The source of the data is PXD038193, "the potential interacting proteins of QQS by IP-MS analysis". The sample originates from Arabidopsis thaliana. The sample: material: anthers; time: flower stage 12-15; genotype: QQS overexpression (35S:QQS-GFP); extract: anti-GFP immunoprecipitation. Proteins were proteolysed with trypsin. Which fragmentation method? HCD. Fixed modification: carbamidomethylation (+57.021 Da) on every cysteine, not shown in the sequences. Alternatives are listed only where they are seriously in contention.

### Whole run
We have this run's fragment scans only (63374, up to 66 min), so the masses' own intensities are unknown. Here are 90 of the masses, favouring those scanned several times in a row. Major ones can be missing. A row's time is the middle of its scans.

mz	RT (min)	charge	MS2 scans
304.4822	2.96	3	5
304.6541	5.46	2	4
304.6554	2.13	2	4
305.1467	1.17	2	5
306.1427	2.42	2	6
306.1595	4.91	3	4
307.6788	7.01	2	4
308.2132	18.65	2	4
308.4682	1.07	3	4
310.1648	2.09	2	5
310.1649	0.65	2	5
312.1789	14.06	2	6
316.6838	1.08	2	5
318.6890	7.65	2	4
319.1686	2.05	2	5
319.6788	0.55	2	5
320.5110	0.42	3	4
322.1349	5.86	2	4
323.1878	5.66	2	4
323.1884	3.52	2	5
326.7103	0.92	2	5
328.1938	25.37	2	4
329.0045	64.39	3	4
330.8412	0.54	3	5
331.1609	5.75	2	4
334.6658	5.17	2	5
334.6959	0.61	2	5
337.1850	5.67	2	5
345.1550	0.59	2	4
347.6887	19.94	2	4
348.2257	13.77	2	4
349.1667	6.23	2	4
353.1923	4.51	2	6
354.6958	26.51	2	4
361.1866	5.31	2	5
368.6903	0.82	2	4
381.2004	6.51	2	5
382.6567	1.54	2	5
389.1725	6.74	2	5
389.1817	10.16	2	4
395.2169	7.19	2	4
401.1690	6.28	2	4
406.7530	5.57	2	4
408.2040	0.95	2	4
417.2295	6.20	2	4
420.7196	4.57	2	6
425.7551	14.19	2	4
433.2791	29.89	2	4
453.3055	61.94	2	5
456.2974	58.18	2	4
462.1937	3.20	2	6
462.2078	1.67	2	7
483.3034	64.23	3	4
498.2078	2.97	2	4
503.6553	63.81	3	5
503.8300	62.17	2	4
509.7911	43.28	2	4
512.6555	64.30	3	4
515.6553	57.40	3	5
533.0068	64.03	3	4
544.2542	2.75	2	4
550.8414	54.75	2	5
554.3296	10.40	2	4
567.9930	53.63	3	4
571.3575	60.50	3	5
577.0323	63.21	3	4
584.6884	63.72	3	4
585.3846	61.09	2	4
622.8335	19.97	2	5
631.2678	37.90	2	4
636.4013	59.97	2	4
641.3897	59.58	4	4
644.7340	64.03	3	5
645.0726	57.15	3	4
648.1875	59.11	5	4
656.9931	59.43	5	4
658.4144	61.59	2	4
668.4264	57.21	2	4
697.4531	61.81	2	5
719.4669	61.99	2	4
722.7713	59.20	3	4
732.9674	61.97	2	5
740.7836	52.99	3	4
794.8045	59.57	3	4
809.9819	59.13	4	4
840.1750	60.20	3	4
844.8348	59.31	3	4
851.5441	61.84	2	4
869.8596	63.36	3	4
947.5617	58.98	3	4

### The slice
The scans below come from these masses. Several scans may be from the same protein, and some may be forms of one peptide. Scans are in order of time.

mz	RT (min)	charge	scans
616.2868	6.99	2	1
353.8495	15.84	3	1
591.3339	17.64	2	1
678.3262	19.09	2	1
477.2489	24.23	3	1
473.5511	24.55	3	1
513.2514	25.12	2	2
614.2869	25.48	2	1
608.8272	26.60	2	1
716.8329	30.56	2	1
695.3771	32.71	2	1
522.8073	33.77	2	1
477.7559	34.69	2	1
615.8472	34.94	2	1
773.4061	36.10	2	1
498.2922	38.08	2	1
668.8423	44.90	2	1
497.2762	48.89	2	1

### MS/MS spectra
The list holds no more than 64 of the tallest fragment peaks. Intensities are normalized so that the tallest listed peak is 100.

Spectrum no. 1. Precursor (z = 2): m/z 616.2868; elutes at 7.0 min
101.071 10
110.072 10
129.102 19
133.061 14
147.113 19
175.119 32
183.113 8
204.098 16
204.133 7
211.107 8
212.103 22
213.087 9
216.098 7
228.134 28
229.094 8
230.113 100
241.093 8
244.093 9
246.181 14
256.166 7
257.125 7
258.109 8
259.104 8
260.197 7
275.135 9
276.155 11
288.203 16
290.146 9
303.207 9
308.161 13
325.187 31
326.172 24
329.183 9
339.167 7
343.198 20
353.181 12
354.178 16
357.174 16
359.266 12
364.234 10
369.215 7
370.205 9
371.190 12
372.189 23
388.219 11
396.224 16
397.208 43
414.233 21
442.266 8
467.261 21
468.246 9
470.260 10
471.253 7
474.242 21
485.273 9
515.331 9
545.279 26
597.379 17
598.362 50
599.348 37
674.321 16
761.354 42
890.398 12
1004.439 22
Top candidate: LNNESEAGNQR (99%)
From: Protease Do-like 9 (DEGP9, Q9FL12)
Labelled peaks:
- immonium Q, 101.071
- y1, 175.119
- b2-NH3, 211.107
- b2, 228.134
- y4, 474.242
- y5, 545.279
- y6, 674.321
- y7, 761.354
- y8, 890.398
- y9, 1004.439

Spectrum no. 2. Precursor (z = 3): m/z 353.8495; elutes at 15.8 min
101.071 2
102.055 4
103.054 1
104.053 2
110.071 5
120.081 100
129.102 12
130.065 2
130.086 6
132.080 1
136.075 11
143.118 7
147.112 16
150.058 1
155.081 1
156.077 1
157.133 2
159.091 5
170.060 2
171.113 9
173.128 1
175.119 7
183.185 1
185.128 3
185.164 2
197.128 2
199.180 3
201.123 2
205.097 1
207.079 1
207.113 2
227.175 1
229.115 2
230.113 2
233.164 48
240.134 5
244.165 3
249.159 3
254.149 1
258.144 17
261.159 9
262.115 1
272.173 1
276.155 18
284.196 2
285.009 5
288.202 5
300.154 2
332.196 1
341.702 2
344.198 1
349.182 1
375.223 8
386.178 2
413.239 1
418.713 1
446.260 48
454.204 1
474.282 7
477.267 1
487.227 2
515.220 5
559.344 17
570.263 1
Top candidate: DRNEAWIR (80%)
From: Acireductone dioxygenase 2 (ARD2, Q8GXE2) (or a close relative), if the peptide is right
Labelled peaks:
- immonium E, 102.055
- immonium W, 159.091
- y1, 175.119
- y2, 288.202
- b3, 386.178
- y3, 474.282
- a4, 487.227
- b4, 515.220

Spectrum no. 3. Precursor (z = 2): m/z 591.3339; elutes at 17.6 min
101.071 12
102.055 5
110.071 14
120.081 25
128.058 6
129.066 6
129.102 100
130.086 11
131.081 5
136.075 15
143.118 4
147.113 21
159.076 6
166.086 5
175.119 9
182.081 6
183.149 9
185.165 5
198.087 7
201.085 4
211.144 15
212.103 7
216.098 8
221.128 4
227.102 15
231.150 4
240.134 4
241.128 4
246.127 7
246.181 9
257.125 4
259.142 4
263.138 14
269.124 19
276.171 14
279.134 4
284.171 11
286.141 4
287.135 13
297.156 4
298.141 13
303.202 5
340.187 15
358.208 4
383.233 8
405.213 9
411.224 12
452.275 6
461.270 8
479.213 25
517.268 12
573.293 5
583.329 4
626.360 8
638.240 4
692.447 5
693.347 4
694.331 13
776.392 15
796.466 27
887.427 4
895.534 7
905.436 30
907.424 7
Top candidate: GASAVGLTAAVHK (99%)
From: DNA replication licensing factor MCM2 (MCM2, Q9LPD9)
Labelled peaks:
- a2, 101.071
- immonium H, 110.071
- b2, 129.066
- y1-H2O, 129.102
- y1-NH3, 130.086
- y1, 147.113
- b3-H2O, 198.087
- b3, 216.098
- a4, 259.142
- b4-H2O, 269.124
- y2, 284.171
- b4, 287.135
- y6, 626.360
- y8, 796.466
- y9, 895.534

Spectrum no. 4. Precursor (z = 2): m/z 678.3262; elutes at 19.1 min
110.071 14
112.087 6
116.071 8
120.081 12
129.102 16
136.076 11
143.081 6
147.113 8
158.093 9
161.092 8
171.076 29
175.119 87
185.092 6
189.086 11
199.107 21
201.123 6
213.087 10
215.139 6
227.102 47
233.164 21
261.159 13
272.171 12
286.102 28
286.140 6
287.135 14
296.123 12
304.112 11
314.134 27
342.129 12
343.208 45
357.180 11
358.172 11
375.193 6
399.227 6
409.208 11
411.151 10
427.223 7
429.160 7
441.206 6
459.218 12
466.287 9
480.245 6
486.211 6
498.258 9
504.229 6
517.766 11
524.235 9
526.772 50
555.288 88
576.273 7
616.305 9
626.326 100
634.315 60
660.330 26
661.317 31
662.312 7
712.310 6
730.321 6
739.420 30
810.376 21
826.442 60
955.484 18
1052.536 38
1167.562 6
Top candidate: STDPESIAPDAPR (99%)
From: Magnesium-chelatase subunit ChlD, chloroplastic (CHLD, Q9SJE1)
Labelled peaks:
- immonium R-NH3, 112.087
- y1-NH3, 158.093
- a2, 161.092
- b2-H2O, 171.076
- y1, 175.119
- int(DP-CO), 185.092
- b2, 189.086
- int(PE-CO), 199.107
- int(SI), 201.123
- int(DP), 213.087
- int(PE), 227.102
- y2, 272.171
- b3-H2O, 286.102
- int(TDP-H2O), 296.123
- b3, 304.112
- int(TDP), 314.134
- int(DPE), 342.129
- y3, 343.208
- int(DPES), 429.160
- y4-NH3, 441.206
- int(PESIA), 498.258
- y10-H2O²⁺, 517.766
- y10²⁺, 526.772
- y5, 555.288
- y6, 626.326
- b7-H2O, 712.310
- b7, 730.321
- y8, 826.442
- y9, 955.484
- y10, 1052.536
- y11, 1167.562

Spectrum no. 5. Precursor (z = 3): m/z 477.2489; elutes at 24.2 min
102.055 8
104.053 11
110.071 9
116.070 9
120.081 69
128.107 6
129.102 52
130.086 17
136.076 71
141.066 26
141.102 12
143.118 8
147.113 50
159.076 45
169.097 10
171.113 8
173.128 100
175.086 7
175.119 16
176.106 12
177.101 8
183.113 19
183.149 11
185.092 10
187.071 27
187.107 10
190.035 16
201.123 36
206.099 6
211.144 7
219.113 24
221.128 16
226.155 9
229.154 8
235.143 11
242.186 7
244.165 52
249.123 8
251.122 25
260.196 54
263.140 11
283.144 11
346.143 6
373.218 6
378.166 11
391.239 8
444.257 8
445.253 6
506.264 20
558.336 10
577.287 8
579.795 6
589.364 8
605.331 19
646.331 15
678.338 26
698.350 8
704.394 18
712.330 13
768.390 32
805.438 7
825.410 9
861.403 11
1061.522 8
Top candidate: SIAPSIYGHEDIK (99%)
From: DNA replication licensing factor MCM2 (MCM2, Q9LPD9)
Labelled peaks:
- immonium E, 102.055
- immonium H, 110.071
- y1-H2O, 129.102
- y1-NH3, 130.086
- immonium Y, 136.076
- y1, 147.113
- a2, 173.128
- b2-H2O, 183.113
- b2, 201.123
- y2-H2O, 242.186
- a3, 244.165
- y2, 260.196
- y10²⁺, 579.795
- y6, 698.350
- y7, 861.403
- y9, 1061.522

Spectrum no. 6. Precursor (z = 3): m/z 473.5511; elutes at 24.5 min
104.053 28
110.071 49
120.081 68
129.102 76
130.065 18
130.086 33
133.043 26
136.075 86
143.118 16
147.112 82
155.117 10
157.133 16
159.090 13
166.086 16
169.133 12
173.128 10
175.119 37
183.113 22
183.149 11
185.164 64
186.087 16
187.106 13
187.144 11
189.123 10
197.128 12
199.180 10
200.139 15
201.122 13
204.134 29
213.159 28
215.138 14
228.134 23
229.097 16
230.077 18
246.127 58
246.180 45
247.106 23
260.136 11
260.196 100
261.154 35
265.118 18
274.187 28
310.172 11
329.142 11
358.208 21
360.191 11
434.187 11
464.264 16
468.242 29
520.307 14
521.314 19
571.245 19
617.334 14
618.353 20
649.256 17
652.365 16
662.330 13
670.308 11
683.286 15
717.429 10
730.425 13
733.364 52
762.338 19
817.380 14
Top candidate: CLNDVFVHDDGK (99%)
From: Flavonol-3-O-rhamnosyltransferase (UGT78D1, Q9S9P6)
Labelled peaks:
- immonium H, 110.071
- immonium F, 120.081
- y1-H2O, 129.102
- y1-NH3, 130.086
- a1, 133.043
- y1, 147.112
- y2-NH3, 187.106
- y2, 204.134
- a2, 246.127
- int(NDV), 329.142
- y4, 434.187
- y5, 571.245
- y6, 670.308
- y7, 817.380

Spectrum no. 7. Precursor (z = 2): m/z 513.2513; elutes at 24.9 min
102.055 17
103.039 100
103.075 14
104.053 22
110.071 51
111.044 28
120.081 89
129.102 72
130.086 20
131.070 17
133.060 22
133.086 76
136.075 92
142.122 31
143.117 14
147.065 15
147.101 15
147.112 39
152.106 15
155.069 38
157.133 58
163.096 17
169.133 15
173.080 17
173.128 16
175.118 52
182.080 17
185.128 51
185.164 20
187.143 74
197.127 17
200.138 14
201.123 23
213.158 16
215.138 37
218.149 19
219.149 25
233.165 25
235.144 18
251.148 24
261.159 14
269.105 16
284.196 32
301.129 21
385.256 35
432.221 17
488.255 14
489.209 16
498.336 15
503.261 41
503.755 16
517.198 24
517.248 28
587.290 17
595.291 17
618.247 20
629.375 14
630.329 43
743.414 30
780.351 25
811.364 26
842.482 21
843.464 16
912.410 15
Top candidate: LTSEYHIY (70%)
From: Aspartate aminotransferase, mitochondrial (ASP1, P46643), if the peptide is right
Labelled peaks:
- immonium E, 102.055
- immonium H, 110.071
- immonium Y, 136.075
- y1, 182.080
- a2, 187.143
- b2-H2O, 197.127
- b2, 215.138
- y3, 432.221
- y4, 595.291
- y6, 811.364
- y7, 912.410

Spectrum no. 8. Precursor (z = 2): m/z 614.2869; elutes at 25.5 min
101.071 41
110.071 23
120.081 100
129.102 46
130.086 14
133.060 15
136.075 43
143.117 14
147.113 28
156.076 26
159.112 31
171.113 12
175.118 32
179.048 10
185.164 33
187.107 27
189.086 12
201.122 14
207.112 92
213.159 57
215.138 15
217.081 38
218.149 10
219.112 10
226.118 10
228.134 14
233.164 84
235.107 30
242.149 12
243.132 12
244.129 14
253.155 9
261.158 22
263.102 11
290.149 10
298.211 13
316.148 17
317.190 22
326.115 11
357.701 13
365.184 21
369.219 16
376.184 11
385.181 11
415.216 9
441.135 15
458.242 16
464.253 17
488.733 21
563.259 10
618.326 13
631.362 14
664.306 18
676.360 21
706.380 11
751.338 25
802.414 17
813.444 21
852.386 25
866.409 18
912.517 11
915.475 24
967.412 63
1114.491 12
Top candidate: LFDTSTMDAAR (99%)
From: DNA replication licensing factor MCM5 (MCM5, O80786)
Labelled peaks:
- immonium F, 120.081
- y1, 175.118
- a2, 233.164
- b2, 261.158
- y3, 317.190
- b3, 376.184
- y5, 563.259
- y6, 664.306
- y7, 751.338
- y8, 852.386
- y9, 967.412

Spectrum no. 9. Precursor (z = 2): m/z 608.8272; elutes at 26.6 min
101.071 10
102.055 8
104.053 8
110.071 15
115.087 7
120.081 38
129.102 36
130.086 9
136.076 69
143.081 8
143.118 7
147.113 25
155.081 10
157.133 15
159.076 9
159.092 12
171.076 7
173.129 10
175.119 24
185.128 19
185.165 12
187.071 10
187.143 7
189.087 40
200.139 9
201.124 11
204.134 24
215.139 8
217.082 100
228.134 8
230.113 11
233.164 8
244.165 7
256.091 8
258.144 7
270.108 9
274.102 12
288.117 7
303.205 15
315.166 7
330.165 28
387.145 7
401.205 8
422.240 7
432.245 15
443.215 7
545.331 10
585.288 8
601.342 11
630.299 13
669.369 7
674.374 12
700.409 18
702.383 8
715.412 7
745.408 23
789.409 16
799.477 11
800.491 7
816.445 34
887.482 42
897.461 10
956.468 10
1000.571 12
Top candidate: SEIAAAEIEVGK (99%)
From: Flavonol-3-O-rhamnosyltransferase (UGT78D1, Q9S9P6)
Labelled peaks:
- immonium E, 102.055
- y1-H2O, 129.102
- y1-NH3, 130.086
- y1, 147.113
- a2, 189.087
- y2, 204.134
- b2, 217.082
- y3, 303.205
- b3, 330.165
- b4, 401.205
- y4, 432.245
- int(AEIE), 443.215
- y5, 545.331
- y6, 674.374
- y7, 745.408
- y8, 816.445
- y9, 887.482
- y10, 1000.571

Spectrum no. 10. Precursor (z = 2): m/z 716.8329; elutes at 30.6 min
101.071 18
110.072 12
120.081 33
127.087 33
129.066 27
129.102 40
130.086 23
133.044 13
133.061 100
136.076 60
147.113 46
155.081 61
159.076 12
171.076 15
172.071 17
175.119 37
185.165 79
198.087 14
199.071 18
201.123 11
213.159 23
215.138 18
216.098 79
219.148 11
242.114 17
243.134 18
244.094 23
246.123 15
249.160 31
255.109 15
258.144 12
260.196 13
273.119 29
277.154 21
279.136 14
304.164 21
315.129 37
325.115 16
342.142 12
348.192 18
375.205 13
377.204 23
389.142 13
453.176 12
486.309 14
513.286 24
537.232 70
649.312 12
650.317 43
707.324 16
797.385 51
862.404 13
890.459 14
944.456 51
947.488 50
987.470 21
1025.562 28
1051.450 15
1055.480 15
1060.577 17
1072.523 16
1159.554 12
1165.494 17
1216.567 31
Top candidate: GPINGGDCDTWLK (90%)
From: Probable carboxylesterase 8 (CXE8, O64640)
Labelled peaks:
- a2, 127.087
- y1-H2O, 129.102
- y1-NH3, 130.086
- immonium C(cam), 133.044
- y1, 147.113
- b2, 155.081
- y2, 260.196
- y9, 1051.450
- y10, 1165.494

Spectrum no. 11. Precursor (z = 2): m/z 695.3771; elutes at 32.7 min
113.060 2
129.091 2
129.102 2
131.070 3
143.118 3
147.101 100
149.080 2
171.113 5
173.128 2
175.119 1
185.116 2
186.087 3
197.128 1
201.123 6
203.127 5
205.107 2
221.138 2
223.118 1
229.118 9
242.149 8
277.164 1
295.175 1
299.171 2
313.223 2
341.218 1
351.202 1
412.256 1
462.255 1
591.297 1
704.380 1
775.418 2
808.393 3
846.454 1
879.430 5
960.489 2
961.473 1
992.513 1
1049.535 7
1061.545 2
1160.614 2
Top candidate: VAAVGIATQFQER (99%)
From: Magnesium-chelatase subunit ChlD, chloroplastic (CHLD, Q9SJE1)
Labelled peaks:
- a2, 143.118
- b2, 171.113
- y1, 175.119
- b3, 242.149
- a4, 313.223
- b4, 341.218
- y6, 808.393
- y7, 879.430
- y8, 992.513
- y9, 1049.535

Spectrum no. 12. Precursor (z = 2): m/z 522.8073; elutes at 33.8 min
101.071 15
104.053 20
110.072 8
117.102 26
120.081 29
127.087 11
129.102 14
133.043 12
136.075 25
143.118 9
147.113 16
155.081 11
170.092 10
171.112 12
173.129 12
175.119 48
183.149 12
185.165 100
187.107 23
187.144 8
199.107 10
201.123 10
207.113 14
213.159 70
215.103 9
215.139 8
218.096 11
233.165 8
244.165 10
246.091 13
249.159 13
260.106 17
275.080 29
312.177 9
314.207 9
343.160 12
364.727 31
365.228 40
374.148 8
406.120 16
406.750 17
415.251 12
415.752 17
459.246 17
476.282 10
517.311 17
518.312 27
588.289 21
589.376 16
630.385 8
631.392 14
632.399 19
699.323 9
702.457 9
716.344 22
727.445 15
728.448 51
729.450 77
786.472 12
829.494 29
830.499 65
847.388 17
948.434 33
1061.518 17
Top candidate: DVQILLTSR (99%)
From: DNA replication licensing factor MCM5 (MCM5, O80786)
Labelled peaks:
- immonium Q, 101.071
- y1, 175.119
- a2, 187.107
- b2, 215.103
- b3, 343.160
- y7-H2O²⁺, 406.750
- y7²⁺, 415.752
- y4, 476.282
- y5, 589.376
- y6, 702.457
- y7, 830.499
Likely also present: VCNMLTMQEFHR, charge 3, m/z 522.57; its peaks: b2 260.106, y2 312.177, b3 374.148, y3 459.246, y4 588.289, y5 716.344, y6 847.388, y7 948.434, y8 1061.518

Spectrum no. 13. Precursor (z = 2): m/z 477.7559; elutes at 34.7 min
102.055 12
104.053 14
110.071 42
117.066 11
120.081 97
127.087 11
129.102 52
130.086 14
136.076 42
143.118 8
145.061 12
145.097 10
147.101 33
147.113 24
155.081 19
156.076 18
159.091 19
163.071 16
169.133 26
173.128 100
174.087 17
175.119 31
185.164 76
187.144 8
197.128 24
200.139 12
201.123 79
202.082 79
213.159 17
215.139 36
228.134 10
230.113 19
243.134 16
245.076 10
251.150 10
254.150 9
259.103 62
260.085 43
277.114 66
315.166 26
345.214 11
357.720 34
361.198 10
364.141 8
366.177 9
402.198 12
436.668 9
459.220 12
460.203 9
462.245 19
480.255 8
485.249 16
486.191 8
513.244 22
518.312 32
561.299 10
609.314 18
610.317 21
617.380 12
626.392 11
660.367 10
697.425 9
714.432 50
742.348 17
Top candidate: unassigned

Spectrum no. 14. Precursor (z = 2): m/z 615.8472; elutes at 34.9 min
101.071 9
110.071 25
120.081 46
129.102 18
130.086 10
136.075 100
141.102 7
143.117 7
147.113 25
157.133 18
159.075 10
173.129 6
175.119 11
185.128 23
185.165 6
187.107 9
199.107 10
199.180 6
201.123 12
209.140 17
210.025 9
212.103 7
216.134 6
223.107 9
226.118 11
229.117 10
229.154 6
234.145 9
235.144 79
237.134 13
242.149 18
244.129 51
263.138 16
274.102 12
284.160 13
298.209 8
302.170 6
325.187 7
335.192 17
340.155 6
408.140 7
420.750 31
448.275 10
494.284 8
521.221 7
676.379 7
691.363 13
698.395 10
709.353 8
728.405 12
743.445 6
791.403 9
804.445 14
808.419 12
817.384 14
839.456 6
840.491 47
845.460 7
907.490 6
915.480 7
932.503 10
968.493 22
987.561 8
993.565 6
Top candidate: SGVFPQLQQVK (70%)
From: DNA replication licensing factor MCM2 (MCM2, Q9LPD9), if the peptide is right
Labelled peaks:
- immonium Q, 101.071
- immonium F, 120.081
- y1-H2O, 129.102
- y1-NH3, 130.086
- y1, 147.113
- a3, 216.134
- b3-H2O, 226.118
- y2-NH3, 229.154
- b3, 244.129
- y7²⁺, 420.750
- y8²⁺, 494.284
- y6, 743.445
- y7, 840.491
- y8, 987.561

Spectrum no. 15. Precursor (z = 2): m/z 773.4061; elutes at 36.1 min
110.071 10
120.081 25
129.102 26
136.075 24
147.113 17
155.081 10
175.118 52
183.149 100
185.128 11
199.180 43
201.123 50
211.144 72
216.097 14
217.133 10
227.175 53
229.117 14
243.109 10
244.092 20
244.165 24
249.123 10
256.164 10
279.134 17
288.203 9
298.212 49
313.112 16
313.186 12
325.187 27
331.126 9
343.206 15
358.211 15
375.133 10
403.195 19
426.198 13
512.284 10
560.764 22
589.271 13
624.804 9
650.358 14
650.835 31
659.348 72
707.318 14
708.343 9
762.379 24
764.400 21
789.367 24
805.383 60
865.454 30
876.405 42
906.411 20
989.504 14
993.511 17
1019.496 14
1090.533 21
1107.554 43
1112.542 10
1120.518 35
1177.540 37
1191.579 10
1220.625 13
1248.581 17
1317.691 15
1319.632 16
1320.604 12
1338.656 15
Top candidate: DIPLNQTNNTFIR (99%)
From: Probable carboxylesterase 8 (CXE8, O64640)
Labelled peaks:
- immonium F, 120.081
- y1, 175.118
- a2, 201.123
- b2, 229.117
- y2, 288.203
- int(PLN), 325.187
- y5, 650.358
- y11-NH3²⁺, 650.835
- y11²⁺, 659.348
- y6, 764.400
- y7, 865.454
- y8, 993.511
- y9-NH3, 1090.533
- y9, 1107.554
- y10, 1220.625
- y11, 1317.691

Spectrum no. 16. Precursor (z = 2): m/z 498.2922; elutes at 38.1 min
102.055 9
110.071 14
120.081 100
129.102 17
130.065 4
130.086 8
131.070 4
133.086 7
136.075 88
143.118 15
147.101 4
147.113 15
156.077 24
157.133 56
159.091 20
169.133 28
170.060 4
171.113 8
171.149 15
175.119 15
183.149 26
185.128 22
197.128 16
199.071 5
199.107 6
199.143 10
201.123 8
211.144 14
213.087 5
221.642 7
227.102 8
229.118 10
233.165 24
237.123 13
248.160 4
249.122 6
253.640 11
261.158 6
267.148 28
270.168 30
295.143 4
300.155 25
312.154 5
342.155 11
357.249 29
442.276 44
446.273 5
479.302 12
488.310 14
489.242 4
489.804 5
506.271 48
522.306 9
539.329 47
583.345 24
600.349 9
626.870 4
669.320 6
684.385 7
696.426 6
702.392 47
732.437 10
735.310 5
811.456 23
Top candidate: ALDLPEPLK (99%)
From: RNA pseudouridine synthase 6, chloroplastic (At4g21770, Q9SVS0)
Labelled peaks:
- immonium E, 102.055
- y1-H2O, 129.102
- y1-NH3, 130.086
- y1, 147.113
- a2, 157.133
- b2, 185.128
- b3, 300.155
- y3, 357.249
- y5, 583.345
- y6, 696.426
- y7, 811.456

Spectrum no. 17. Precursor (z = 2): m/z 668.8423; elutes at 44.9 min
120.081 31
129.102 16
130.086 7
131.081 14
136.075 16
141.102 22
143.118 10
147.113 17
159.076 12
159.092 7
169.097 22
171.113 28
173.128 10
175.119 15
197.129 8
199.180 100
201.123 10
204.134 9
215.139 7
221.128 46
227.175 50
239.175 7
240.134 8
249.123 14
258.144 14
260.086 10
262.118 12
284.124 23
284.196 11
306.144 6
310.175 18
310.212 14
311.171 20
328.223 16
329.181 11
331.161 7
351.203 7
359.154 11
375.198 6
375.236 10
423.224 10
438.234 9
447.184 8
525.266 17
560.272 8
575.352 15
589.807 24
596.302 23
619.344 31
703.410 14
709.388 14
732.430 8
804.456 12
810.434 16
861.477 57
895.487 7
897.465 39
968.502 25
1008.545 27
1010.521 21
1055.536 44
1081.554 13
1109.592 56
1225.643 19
Top candidate: SAPADYLPVFEK (99%)
From: DNA replication licensing factor MCM5 (MCM5, O80786)
Labelled peaks:
- immonium F, 120.081
- y1-H2O, 129.102
- y1-NH3, 130.086
- a2, 131.081
- immonium Y, 136.075
- y1, 147.113
- b2, 159.076
- y2-H2O, 258.144
- y3, 423.224
- y10²⁺, 589.807
- y5, 619.344
- y6, 732.430
- y7, 895.487
- y8, 1010.521
- y9, 1081.554

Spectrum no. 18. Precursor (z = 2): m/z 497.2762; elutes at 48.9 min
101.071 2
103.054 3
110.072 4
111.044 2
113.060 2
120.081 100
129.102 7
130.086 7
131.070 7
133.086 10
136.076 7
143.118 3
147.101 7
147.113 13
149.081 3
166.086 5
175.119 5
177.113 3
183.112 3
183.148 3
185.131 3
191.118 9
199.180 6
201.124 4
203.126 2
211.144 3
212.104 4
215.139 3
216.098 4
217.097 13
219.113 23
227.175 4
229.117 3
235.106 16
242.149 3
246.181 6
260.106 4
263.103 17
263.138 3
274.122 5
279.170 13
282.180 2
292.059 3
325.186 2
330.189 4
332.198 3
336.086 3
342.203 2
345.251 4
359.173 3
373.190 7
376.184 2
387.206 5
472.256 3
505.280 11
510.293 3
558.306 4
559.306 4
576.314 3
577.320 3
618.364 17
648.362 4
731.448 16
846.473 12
Top candidate: FDILCVVK (99%)
From: DNA replication licensing factor MCM2 (MCM2, Q9LPD9)
Labelled peaks:
- immonium F, 120.081
- y1-H2O, 129.102
- y1-NH3, 130.086
- y1, 147.113
- int(IL-CO), 199.180
- int(DI-CO), 201.124
- int(IL), 227.175
- int(DI), 229.117
- a2, 235.106
- y2, 246.181
- int(CV), 260.106
- b2, 263.103
- int(LC), 274.122
- int(DIL), 342.203
- y3, 345.251
- int(CVV), 359.173
- int(LCV), 373.190
- b3, 376.184
- int(ILC), 387.206
- int(LCVV), 472.256
- y4, 505.280
- y5, 618.364
- y6, 731.448
- y7, 846.473

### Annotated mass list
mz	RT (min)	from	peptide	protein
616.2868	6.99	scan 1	LNNESEAGNQR	DEGP9
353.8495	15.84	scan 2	DRNEAWIR (uncertain)	ARD2 (or a close relative), if the peptide is right
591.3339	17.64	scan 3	GASAVGLTAAVHK	MCM2
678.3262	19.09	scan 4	STDPESIAPDAPR	CHLD
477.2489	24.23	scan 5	SIAPSIYGHEDIK	MCM2
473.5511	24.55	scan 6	CLNDVFVHDDGK	UGT78D1
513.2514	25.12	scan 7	LTSEYHIY (uncertain)	ASP1, if the peptide is right
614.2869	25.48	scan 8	LFDTSTMDAAR	MCM5
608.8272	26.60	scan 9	SEIAAAEIEVGK	UGT78D1
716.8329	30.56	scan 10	GPINGGDCDTWLK	CXE8
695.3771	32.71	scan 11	VAAVGIATQFQER	CHLD
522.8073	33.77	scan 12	DVQILLTSR	MCM5
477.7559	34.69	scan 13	unlabelled	-
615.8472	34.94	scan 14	SGVFPQLQQVK (uncertain)	MCM2, if the peptide is right
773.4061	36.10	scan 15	DIPLNQTNNTFIR	CXE8
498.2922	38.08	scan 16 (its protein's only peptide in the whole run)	ALDLPEPLK	At4g21770 (rests on one peptide)
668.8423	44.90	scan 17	SAPADYLPVFEK	MCM5
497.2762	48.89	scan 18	FDILCVVK	MCM2

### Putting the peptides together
- Scans 3, 5 and 18: 3 peptides of DNA replication licensing factor MCM2 (MCM2, Q9LPD9). These scans cover residues 506-518, 576-588 and 683-690 of its 936 residues. Scan 14 may belong here too.
- Scans 4 and 11: 2 peptides of Magnesium-chelatase subunit ChlD, chloroplastic (CHLD, Q9SJE1). These scans cover residues 296-308 and 673-685 of its 760 residues.
- Scans 6 and 9: 2 peptides of Flavonol-3-O-rhamnosyltransferase (UGT78D1, Q9S9P6). These scans cover residues 100-111 and 405-416 of its 453 residues.
- Scans 8, 12 and 17: 3 peptides of DNA replication licensing factor MCM5 (MCM5, O80786). These scans cover residues 82-93, 120-128 and 638-648 of its 727 residues.
- Scans 10 and 15: 2 peptides of Probable carboxylesterase 8 (CXE8, O64640). These scans cover residues 41-53 and 135-147 of its 329 residues.